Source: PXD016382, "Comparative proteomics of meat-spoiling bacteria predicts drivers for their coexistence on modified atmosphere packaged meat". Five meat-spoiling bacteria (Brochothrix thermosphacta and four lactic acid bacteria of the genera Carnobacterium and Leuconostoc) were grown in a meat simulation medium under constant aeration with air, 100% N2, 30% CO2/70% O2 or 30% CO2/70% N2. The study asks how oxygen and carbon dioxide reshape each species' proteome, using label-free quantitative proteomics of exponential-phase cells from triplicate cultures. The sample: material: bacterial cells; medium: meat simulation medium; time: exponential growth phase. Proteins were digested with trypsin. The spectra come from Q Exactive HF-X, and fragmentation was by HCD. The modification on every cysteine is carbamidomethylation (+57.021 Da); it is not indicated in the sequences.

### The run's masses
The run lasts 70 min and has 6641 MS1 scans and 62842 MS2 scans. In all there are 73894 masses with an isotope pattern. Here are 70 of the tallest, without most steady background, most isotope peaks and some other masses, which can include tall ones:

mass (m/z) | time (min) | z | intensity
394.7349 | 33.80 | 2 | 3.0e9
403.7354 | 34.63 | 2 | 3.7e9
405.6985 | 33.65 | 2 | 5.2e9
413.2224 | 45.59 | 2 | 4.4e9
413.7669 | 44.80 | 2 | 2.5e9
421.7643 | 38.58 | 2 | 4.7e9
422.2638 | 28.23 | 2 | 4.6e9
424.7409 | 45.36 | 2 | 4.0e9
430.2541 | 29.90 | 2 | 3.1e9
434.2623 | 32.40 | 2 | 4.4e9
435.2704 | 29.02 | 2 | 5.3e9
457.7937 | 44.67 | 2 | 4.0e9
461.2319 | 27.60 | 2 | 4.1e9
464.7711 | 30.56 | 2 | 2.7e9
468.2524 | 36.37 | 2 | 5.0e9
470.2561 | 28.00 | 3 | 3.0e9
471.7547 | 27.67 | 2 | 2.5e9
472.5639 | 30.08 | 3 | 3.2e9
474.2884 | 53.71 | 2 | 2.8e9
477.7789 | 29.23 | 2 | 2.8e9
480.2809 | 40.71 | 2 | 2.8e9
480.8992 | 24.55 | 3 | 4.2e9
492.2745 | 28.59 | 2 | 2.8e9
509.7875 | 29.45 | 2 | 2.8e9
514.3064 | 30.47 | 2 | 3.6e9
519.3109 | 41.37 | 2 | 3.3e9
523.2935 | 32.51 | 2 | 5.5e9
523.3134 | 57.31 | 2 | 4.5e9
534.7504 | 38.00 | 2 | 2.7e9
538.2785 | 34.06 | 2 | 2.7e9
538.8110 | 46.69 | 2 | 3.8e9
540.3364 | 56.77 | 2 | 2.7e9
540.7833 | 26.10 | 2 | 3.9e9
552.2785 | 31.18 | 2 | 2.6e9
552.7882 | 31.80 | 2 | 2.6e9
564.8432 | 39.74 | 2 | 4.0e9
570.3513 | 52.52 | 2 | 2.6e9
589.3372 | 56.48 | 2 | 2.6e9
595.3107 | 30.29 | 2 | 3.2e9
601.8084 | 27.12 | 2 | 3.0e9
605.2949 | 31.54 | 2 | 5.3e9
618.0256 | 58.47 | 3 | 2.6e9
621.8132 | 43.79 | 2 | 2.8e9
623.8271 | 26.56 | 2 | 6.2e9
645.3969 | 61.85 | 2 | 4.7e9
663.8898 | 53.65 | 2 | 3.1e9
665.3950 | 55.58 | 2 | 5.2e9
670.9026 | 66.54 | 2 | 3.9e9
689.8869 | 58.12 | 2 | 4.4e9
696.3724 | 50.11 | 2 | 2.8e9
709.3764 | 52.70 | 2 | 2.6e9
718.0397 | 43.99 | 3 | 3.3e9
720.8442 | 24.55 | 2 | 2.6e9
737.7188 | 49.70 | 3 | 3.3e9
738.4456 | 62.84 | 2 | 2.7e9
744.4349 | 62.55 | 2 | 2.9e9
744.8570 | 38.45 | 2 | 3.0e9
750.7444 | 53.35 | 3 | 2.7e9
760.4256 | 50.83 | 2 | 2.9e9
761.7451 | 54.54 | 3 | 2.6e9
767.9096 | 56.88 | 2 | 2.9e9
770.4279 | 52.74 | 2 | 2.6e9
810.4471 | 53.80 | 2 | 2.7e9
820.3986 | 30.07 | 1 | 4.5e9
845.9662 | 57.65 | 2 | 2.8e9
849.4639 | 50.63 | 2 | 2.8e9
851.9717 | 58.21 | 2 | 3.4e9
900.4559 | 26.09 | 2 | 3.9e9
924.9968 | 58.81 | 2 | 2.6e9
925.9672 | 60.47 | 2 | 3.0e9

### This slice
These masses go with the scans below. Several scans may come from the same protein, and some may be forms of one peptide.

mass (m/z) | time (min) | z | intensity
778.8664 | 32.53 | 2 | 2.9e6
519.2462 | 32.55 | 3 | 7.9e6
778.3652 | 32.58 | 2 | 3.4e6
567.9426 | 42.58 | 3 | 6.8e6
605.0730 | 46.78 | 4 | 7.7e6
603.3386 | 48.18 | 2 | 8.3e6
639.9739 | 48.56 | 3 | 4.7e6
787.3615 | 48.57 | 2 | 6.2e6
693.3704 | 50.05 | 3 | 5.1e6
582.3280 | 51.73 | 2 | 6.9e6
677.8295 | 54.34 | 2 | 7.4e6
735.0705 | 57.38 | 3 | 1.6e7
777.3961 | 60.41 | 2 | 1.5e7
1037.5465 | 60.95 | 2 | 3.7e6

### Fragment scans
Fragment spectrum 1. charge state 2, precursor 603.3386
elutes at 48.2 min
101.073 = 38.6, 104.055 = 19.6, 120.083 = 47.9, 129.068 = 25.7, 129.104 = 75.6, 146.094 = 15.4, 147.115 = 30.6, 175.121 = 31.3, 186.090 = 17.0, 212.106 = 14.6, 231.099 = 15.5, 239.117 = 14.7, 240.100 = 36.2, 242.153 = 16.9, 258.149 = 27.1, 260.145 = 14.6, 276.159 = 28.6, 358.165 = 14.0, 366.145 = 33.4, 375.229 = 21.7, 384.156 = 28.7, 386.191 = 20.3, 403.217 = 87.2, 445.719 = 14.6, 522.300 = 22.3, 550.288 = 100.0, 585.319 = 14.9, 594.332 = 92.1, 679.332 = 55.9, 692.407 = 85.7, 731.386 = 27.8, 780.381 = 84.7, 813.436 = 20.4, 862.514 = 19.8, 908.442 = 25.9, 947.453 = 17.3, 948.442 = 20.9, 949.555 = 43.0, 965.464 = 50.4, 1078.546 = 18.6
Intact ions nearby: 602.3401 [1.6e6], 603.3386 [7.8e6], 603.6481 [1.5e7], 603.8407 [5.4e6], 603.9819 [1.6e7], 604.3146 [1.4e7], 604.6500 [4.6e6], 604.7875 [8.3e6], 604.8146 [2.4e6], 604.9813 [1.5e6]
Putative peptide: QQSGIGLFVEK
Confidence in the match: 99%
Marked peaks: {"a1": 101.073, "Imm-F": 120.083, "y1-H2O": 129.104, "y1": 147.115, "b2-H2O": 239.117, "b2-NH3": 240.100, "y2-H2O": 258.149, "y2": 276.159, "y3": 375.229, "b4-NH3": 384.156, "y4": 522.300, "parent-H2O++": 594.332, "y6": 692.407, "b8-H2O": 813.436, "y8": 862.514, "y9": 949.555}

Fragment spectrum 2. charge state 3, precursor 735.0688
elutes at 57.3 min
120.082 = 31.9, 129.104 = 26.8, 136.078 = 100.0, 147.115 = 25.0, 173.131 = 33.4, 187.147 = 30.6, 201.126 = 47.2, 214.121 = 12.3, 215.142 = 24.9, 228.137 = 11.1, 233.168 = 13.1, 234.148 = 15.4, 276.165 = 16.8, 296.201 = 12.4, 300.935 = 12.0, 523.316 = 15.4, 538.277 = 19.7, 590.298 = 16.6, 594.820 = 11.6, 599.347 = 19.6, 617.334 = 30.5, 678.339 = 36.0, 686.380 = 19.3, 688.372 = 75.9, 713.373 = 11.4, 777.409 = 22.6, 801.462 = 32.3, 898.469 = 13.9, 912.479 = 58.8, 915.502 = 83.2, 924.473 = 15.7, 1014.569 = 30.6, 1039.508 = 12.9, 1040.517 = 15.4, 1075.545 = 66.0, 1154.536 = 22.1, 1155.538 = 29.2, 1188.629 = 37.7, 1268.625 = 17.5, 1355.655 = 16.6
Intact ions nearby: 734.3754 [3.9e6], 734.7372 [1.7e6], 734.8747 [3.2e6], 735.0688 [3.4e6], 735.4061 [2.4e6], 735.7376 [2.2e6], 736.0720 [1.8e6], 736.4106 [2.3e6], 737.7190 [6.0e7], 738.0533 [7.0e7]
Putative peptide: KIEEVSPEYLVNLANQVEK isolated at M+1
Confidence in the match: 99%
Marked peaks: {"y1-H2O": 129.104, "Imm-Y": 136.078, "y1": 147.115, "int. VN": 214.121, "int. NL": 228.137, "b9++": 538.277, "b10++": 594.820, "b5": 599.347, "y5": 617.334, "b6": 686.380, "y6": 688.372, "y7": 801.462, "y8-NH3": 898.469, "b8": 912.479, "y8": 915.502, "y9": 1014.569, "b9": 1075.545, "b10": 1188.629}

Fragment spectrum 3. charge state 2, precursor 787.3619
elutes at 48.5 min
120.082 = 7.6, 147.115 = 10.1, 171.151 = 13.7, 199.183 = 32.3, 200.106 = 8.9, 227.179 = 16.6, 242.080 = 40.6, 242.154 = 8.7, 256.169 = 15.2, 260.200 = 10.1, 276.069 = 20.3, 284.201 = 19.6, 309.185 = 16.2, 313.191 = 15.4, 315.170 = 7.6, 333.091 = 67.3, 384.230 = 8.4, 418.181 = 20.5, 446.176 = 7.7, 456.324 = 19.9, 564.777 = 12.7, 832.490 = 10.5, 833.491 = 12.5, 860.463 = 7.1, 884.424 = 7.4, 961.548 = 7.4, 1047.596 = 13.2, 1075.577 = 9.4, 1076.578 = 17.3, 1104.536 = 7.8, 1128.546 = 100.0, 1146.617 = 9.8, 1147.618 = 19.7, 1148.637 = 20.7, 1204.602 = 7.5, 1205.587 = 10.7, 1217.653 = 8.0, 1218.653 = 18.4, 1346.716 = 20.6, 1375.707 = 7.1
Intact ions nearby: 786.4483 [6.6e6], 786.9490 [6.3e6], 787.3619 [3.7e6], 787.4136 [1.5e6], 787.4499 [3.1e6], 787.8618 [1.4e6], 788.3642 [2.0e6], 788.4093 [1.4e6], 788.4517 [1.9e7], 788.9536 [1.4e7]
Putative peptide: DCGIPFATEYGTSR
Confidence in the match: 90%
Marked peaks: {"Imm-F": 120.082, "b2": 276.069, "b3": 333.091, "a4": 418.181, "b4": 446.176, "y10++": 564.777, "y8": 884.424, "y10": 1128.546}
Looks chimeric with: ILGAAADQGATLTEIK, charge 2, m/z 786.45; its peaks: y1 147.115, b2 227.179, y2 260.200, b3 284.201, y8 832.490, y10 1075.577, y11 1146.617, y12 1217.653

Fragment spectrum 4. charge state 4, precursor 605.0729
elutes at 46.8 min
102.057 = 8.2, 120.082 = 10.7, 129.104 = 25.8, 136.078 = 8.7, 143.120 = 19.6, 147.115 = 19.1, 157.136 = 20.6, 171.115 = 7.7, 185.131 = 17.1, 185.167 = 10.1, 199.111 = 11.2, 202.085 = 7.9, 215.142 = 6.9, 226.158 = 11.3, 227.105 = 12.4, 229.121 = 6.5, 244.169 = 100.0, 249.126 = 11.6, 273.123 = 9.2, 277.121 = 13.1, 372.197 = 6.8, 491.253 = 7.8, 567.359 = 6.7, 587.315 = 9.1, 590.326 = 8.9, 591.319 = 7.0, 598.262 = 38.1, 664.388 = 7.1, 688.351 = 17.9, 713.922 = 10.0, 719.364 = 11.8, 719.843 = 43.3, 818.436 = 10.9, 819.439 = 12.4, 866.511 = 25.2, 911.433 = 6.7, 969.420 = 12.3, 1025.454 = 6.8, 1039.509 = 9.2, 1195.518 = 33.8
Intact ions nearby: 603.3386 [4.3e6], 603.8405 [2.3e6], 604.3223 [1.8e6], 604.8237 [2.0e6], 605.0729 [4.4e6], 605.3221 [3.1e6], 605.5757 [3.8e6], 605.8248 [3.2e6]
Putative peptide: IKEPVIEGIPEGYTDNFRDPK
Confidence in the match: 90%
Marked peaks: {"Imm-E": 102.057, "Imm-F": 120.082, "y1-H2O": 129.104, "Imm-Y": 136.078, "int. GI-CO": 143.120, "y1": 147.115, "int. GI": 171.115, "int. EP-CO": 199.111, "y2-H2O": 226.158, "int. EP": 227.105, "y2": 244.169, "b5": 567.359, "y12++": 719.843, "b8": 866.511}

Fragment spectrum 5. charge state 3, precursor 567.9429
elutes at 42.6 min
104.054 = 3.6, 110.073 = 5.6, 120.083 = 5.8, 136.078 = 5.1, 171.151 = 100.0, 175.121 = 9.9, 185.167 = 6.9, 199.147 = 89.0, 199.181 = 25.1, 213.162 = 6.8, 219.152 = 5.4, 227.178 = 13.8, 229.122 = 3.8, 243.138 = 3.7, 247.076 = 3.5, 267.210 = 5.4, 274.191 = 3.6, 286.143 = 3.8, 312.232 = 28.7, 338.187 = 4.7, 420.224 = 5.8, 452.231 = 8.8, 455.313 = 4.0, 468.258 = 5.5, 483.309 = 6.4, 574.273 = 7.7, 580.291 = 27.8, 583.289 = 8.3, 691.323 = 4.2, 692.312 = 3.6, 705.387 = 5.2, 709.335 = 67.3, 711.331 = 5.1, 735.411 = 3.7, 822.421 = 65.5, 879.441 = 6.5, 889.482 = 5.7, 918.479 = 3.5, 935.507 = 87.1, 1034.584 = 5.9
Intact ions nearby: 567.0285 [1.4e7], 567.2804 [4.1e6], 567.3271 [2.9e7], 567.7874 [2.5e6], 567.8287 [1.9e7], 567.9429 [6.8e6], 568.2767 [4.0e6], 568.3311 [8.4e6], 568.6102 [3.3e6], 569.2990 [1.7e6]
Putative peptide: KDCGIPFATEYGTSR
Confidence in the match: 90%
Marked peaks: {"Imm-F": 120.083, "Imm-Y": 136.078, "y1": 175.121, "y4": 420.224, "b5": 574.273, "y5": 583.289}

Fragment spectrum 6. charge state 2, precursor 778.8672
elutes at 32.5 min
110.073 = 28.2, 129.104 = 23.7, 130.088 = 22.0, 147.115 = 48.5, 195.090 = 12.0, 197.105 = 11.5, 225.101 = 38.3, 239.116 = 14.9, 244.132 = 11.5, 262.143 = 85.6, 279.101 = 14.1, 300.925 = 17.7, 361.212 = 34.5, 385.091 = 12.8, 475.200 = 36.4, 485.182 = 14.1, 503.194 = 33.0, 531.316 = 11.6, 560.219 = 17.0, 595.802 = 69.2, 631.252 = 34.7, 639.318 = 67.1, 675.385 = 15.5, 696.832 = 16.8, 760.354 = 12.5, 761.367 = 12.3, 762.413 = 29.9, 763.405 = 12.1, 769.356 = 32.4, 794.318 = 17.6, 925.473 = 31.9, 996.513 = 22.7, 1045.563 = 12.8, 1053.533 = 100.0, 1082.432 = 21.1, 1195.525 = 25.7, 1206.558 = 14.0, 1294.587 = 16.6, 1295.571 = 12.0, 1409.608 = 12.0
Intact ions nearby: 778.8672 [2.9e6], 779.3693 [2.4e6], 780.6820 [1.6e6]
Putative peptide: YDSHGAYSGSGLVDK isolated at M+1
Confidence in the match: 99%
Marked peaks: {"Imm-H": 110.073, "y1-H2O": 129.104, "y1-NH3": 130.088, "y1": 147.115, "int. HG": 195.090, "int. SH-CO": 197.105, "int. SH": 225.101, "y2-H2O": 244.132, "y2": 262.143, "b2": 279.101, "y3": 361.212, "a4": 475.200, "b4-H2O": 485.182, "b4": 503.194, "y5": 531.316, "b5": 560.219, "y12++": 595.802, "b6": 631.252, "y13++": 639.318, "y7": 675.385, "y14++": 696.832, "y8": 762.413, "parent-H2O++": 769.356, "b7": 794.318, "y9": 925.473, "y10": 996.513, "y11": 1053.533, "b11": 1082.432, "b12": 1195.525, "b13": 1294.587, "b14": 1409.608}

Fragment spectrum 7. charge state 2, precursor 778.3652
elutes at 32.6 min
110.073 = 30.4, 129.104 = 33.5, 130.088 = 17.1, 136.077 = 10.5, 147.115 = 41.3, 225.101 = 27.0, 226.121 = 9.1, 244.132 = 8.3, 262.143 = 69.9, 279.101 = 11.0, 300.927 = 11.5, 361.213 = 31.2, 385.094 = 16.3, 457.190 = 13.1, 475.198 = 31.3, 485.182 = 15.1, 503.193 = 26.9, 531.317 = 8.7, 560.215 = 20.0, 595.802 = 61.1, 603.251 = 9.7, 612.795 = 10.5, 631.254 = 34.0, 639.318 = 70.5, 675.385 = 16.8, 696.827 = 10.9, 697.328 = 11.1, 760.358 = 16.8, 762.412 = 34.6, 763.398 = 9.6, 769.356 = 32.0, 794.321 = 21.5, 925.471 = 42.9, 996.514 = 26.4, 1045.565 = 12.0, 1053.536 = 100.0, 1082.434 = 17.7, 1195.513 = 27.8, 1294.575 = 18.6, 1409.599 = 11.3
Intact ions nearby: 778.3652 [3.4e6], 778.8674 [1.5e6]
Putative peptide: YDSHGAYSGSGLVDK
Confidence in the match: 99%
Marked peaks: {"Imm-H": 110.073, "y1-H2O": 129.104, "y1-NH3": 130.088, "Imm-Y": 136.077, "y1": 147.115, "int. SH": 225.101, "y2-H2O": 244.132, "y2": 262.143, "b2": 279.101, "y3": 361.213, "a4": 475.198, "b4-H2O": 485.182, "b4": 503.193, "y5": 531.317, "b5": 560.215, "y12++": 595.802, "b6": 631.254, "y13++": 639.318, "y7": 675.385, "y14++": 696.827, "y14++ iso1": 697.328, "y8": 762.412, "parent-H2O++": 769.356, "b7": 794.321, "y9": 925.471, "y10": 996.514, "y11": 1053.536, "b11": 1082.434, "b12": 1195.513, "b13": 1294.575, "b14": 1409.599}

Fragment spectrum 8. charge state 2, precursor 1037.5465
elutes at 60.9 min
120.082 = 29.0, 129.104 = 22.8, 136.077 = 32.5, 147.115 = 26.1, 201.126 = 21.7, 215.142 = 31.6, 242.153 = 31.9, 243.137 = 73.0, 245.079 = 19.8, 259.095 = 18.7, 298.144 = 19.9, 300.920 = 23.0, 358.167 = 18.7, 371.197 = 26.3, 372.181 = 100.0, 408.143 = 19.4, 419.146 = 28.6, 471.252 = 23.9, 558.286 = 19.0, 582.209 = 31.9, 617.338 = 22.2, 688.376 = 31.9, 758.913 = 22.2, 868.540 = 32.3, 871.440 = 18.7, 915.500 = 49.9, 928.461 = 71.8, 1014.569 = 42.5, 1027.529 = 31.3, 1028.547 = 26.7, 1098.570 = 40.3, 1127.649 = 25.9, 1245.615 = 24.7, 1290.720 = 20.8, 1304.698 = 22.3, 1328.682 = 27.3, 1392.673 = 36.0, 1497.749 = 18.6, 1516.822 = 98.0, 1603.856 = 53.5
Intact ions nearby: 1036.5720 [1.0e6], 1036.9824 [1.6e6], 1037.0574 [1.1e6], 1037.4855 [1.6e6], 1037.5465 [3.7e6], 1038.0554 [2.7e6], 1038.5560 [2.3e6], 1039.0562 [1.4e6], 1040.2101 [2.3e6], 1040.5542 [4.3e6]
Putative peptide: IEEVSPEYLVNLANQVEK
Confidence in the match: 90%
Marked peaks: {"y1-H2O": 129.104, "Imm-Y": 136.077, "y1": 147.115, "a2": 215.142, "b2": 243.137, "int. EE": 259.095, "int. EEV": 358.167, "b3": 372.181, "b4": 471.252, "b5": 558.286, "y5": 617.338, "y6": 688.376, "y13++": 758.913, "y8": 915.500, "y9": 1014.569, "parent-H2O++": 1028.547, "y10": 1127.649, "y11": 1290.720, "y13": 1516.822, "y14": 1603.856}

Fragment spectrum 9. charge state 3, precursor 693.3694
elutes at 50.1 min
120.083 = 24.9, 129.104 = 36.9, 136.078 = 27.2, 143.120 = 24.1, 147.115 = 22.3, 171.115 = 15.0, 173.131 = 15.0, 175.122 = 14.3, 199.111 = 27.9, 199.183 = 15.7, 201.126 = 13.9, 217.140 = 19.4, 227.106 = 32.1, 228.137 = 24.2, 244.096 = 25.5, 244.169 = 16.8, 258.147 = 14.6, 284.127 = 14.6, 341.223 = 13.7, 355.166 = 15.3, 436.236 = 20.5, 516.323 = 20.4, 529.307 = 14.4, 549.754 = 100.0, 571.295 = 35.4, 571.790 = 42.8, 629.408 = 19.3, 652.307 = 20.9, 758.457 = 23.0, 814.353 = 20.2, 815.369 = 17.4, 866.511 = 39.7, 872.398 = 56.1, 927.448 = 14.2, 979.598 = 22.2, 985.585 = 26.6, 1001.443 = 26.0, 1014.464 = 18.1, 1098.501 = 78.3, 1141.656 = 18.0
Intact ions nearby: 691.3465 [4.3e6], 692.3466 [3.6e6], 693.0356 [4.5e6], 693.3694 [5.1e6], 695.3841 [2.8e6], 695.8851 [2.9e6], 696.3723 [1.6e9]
Putative peptide: IKEPVIEGIPEGYTDNFR isolated at M+1
Confidence in the match: 90%
Marked peaks: {"Imm-F": 120.083, "Imm-Y": 136.078, "int. GI-CO": 143.120, "int. GI": 171.115, "y1": 175.122, "int. EP-CO": 199.111, "int. EP": 227.106, "int. KE": 258.147, "int. PEG": 284.127, "y3": 436.236, "y9++": 549.754, "y5": 652.307, "y6": 815.369, "b8": 866.511, "y7": 872.398, "b9": 979.598, "y8": 1001.443, "y9": 1098.501}

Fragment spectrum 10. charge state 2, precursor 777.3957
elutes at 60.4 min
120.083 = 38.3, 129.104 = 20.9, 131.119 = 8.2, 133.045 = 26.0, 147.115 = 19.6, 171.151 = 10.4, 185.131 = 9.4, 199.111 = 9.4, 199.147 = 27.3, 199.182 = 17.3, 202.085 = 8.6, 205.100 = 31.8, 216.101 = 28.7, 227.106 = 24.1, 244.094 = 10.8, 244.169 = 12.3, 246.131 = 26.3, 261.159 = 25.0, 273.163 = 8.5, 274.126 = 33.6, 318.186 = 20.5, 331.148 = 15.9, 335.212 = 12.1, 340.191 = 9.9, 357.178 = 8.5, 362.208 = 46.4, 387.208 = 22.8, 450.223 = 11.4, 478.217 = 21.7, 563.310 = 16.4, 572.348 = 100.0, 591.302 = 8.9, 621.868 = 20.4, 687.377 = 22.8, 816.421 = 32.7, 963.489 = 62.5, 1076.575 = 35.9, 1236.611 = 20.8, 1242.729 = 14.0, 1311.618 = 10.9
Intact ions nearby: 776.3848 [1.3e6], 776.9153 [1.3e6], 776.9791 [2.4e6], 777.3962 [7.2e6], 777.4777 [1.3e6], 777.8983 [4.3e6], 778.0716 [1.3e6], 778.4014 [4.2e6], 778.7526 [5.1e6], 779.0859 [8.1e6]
Putative peptide: FGLCLFEDPITNK
Confidence in the match: 99%
Marked peaks: {"Imm-F": 120.083, "y1-H2O": 129.104, "Imm-C(cam)": 133.045, "y1": 147.115, "b2": 205.100, "int. TN": 216.101, "int. LC-CO": 246.131, "y2": 261.159, "int. LC": 274.126, "b3": 318.186, "int. GLC": 331.148, "y3": 362.208, "a4": 450.223, "b4": 478.217, "a5": 563.310, "y5": 572.348, "b5": 591.302, "y6": 687.377, "y7": 816.421, "y8": 963.489, "y9": 1076.575, "y10": 1236.611}

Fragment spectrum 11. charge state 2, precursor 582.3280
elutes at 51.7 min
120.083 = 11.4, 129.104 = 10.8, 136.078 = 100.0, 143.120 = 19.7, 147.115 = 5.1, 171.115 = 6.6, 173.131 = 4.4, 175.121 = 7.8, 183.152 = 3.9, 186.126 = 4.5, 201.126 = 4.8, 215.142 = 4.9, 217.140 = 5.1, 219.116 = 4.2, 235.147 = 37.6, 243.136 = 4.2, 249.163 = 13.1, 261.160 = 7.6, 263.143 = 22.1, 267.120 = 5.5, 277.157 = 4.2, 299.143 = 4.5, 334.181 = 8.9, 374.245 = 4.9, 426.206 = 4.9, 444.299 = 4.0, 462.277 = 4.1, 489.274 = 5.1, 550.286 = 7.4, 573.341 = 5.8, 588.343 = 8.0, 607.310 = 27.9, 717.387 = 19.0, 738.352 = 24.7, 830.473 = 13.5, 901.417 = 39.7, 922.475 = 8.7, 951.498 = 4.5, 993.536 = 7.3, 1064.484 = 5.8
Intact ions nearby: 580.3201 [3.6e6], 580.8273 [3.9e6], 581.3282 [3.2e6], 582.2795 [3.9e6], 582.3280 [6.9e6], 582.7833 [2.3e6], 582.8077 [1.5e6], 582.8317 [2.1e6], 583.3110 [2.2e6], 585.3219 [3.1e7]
Putative peptide: GLYLEVDLNK
Confidence in the match: 99%
Marked peaks: {"y1-H2O": 129.104, "Imm-Y": 136.078, "a2": 143.120, "y1": 147.115, "b2": 171.115, "int. LE-CO": 215.142, "int. LE": 243.136, "int. LY-CO": 249.163, "y2": 261.160, "int. LY": 277.157, "b3": 334.181, "y3": 374.245, "y4": 489.274, "y5": 588.343, "y6": 717.387, "y7": 830.473, "y8": 993.536}
Looks chimeric with: VYYMGPMFR, charge 2, m/z 582.28; its peaks: y1 175.121, b2 263.143, b3 426.206, y4 550.286, y5 607.310, y6 738.352, y7 901.417, y8 1064.484

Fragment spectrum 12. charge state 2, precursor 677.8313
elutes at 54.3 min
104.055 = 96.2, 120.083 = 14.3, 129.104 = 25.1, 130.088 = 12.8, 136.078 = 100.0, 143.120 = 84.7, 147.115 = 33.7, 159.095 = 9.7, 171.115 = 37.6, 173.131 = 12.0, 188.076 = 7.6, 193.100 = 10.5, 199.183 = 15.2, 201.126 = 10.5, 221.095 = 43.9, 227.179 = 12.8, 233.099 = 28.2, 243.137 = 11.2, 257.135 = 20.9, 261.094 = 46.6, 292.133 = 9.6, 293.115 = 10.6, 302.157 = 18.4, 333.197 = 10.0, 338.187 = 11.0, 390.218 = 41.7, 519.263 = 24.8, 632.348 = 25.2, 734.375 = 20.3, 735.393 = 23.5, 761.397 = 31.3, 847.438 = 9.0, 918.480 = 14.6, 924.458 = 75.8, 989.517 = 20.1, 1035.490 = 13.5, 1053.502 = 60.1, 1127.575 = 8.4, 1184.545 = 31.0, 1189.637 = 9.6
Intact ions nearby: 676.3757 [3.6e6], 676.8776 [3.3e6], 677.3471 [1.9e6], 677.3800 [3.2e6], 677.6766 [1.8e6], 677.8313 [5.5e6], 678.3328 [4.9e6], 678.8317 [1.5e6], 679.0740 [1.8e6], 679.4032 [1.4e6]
Putative peptide: GLMEYELEGWK
Confidence in the match: 99%
Marked peaks: {"Imm-M": 104.055, "y1-H2O": 129.104, "y1-NH3": 130.088, "Imm-Y": 136.078, "a2": 143.120, "y1": 147.115, "Imm-W": 159.095, "b2": 171.115, "int. ME-CO": 233.099, "int. EL": 243.137, "int. ME": 261.094, "int. EY": 293.115, "b3": 302.157, "y2": 333.197, "y3": 390.218, "y4": 519.263, "y5": 632.348, "y6": 761.397, "y7": 924.458, "y8-H2O": 1035.490, "y8": 1053.502, "y9": 1184.545}

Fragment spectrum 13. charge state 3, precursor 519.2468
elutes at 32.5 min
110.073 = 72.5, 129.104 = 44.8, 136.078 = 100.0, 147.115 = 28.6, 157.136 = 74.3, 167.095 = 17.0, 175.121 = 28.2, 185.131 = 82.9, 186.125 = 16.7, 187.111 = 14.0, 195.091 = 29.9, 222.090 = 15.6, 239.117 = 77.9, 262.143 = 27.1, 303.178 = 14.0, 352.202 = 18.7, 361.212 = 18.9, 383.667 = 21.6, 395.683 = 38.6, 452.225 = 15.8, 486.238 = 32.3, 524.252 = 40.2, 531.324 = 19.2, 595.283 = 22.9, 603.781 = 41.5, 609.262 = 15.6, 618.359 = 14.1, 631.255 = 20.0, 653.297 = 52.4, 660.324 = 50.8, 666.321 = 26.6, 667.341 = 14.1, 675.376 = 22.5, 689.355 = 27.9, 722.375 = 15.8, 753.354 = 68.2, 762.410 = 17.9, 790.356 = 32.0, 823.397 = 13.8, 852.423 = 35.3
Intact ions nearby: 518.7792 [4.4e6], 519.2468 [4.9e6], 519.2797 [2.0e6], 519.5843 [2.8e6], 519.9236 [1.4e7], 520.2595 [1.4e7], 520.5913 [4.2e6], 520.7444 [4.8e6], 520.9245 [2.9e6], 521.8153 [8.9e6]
Same neutral mass as scan 7, at another charge and at about the same time. Shared peaks include that scan's b6, y1, y2, y3, y5, y7 and y8.
Putative peptide: YDSHGAYSGSGLVDK
Confidence in the match: 99%
Marked peaks: {"Imm-H": 110.073, "y1-H2O": 129.104, "Imm-Y": 136.078, "y1": 147.115, "y2": 262.143, "y3": 361.212, "y5": 531.324, "y6": 618.359, "b6": 631.255, "y7": 675.376, "y8": 762.410}
Looks chimeric with: THLSSELHEAYDR, charge 3, m/z 519.92; its peaks: y1 175.121, b2 239.117, b3 352.202, y4 524.252, y5 653.297, y6 790.356

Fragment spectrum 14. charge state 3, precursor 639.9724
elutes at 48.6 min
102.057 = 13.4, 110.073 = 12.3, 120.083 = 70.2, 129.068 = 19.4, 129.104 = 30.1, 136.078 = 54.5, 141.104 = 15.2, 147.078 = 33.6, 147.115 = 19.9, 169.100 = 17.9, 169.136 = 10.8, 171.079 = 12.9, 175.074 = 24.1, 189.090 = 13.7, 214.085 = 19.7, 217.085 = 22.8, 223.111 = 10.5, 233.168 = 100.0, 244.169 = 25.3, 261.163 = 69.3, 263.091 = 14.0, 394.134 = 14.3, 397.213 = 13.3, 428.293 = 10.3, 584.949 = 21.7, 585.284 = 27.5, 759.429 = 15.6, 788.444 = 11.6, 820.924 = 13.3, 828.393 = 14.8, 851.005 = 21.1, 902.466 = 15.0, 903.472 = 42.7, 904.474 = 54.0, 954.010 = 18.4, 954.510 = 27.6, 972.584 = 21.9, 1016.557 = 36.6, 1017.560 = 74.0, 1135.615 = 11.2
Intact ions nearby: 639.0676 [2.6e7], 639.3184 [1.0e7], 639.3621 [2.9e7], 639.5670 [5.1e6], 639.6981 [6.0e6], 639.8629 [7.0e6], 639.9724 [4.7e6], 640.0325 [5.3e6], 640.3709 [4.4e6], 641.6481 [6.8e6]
Putative peptide: YPSDQDGWAHCLTIPR isolated at M+2
Confidence in the match: 55%
Alternative assignments: something unlisted (45%)
Marked peaks: {"Imm-H": 110.073, "Imm-Y": 136.078, "y6": 759.429, "y14++": 828.393}

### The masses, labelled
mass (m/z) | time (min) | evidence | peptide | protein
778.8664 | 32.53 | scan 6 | YDSHGAYSGSGLVDK isolated at M+1 | Sucrose-6-phosphate hydrolase (A0AAW9JPM2)
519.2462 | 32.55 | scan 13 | YDSHGAYSGSGLVDK | Sucrose-6-phosphate hydrolase (A0AAW9JPM2)
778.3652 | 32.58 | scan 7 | YDSHGAYSGSGLVDK | Sucrose-6-phosphate hydrolase (A0AAW9JPM2)
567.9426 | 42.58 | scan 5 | KDCGIPFATEYGTSR | Sucrose-6-phosphate hydrolase (A0AAW9JPM2)
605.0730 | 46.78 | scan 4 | IKEPVIEGIPEGYTDNFRDPK | Sucrose-6-phosphate hydrolase (A0AAW9JPM2)
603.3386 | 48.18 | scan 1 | QQSGIGLFVEK | Sucrose-6-phosphate hydrolase (A0AAW9JPM2)
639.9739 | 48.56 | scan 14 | YPSDQDGWAHCLTIPR isolated at M+2 (uncertain) | Sucrose-6-phosphate hydrolase (A0AAW9JPM2), if the peptide is right
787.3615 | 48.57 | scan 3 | DCGIPFATEYGTSR | Sucrose-6-phosphate hydrolase (A0AAW9JPM2)
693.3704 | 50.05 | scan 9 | IKEPVIEGIPEGYTDNFR isolated at M+1 | Sucrose-6-phosphate hydrolase (A0AAW9JPM2)
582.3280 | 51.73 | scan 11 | GLYLEVDLNK | Sucrose-6-phosphate hydrolase (A0AAW9JPM2)
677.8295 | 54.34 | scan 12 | GLMEYELEGWK | Sucrose-6-phosphate hydrolase (A0AAW9JPM2)
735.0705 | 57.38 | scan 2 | KIEEVSPEYLVNLANQVEK isolated at M+1 | Sucrose-6-phosphate hydrolase (A0AAW9JPM2)
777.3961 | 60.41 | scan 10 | FGLCLFEDPITNK | Sucrose-6-phosphate hydrolase (A0AAW9JPM2)
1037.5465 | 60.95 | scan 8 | IEEVSPEYLVNLANQVEK | Sucrose-6-phosphate hydrolase (A0AAW9JPM2)

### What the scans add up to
- Scans 1, 2, 3, 4, 5, 6, 7, 8, 9, 10, 11, 12 and 13: 11 peptides of Sucrose-6-phosphate hydrolase (RAK27_02520, A0AAW9JPM2). These scans cover residues 12-30, 101-115, 151-171, 385-407, 415-429 and 469-490 of its 501 residues. Scan 14 may belong here too.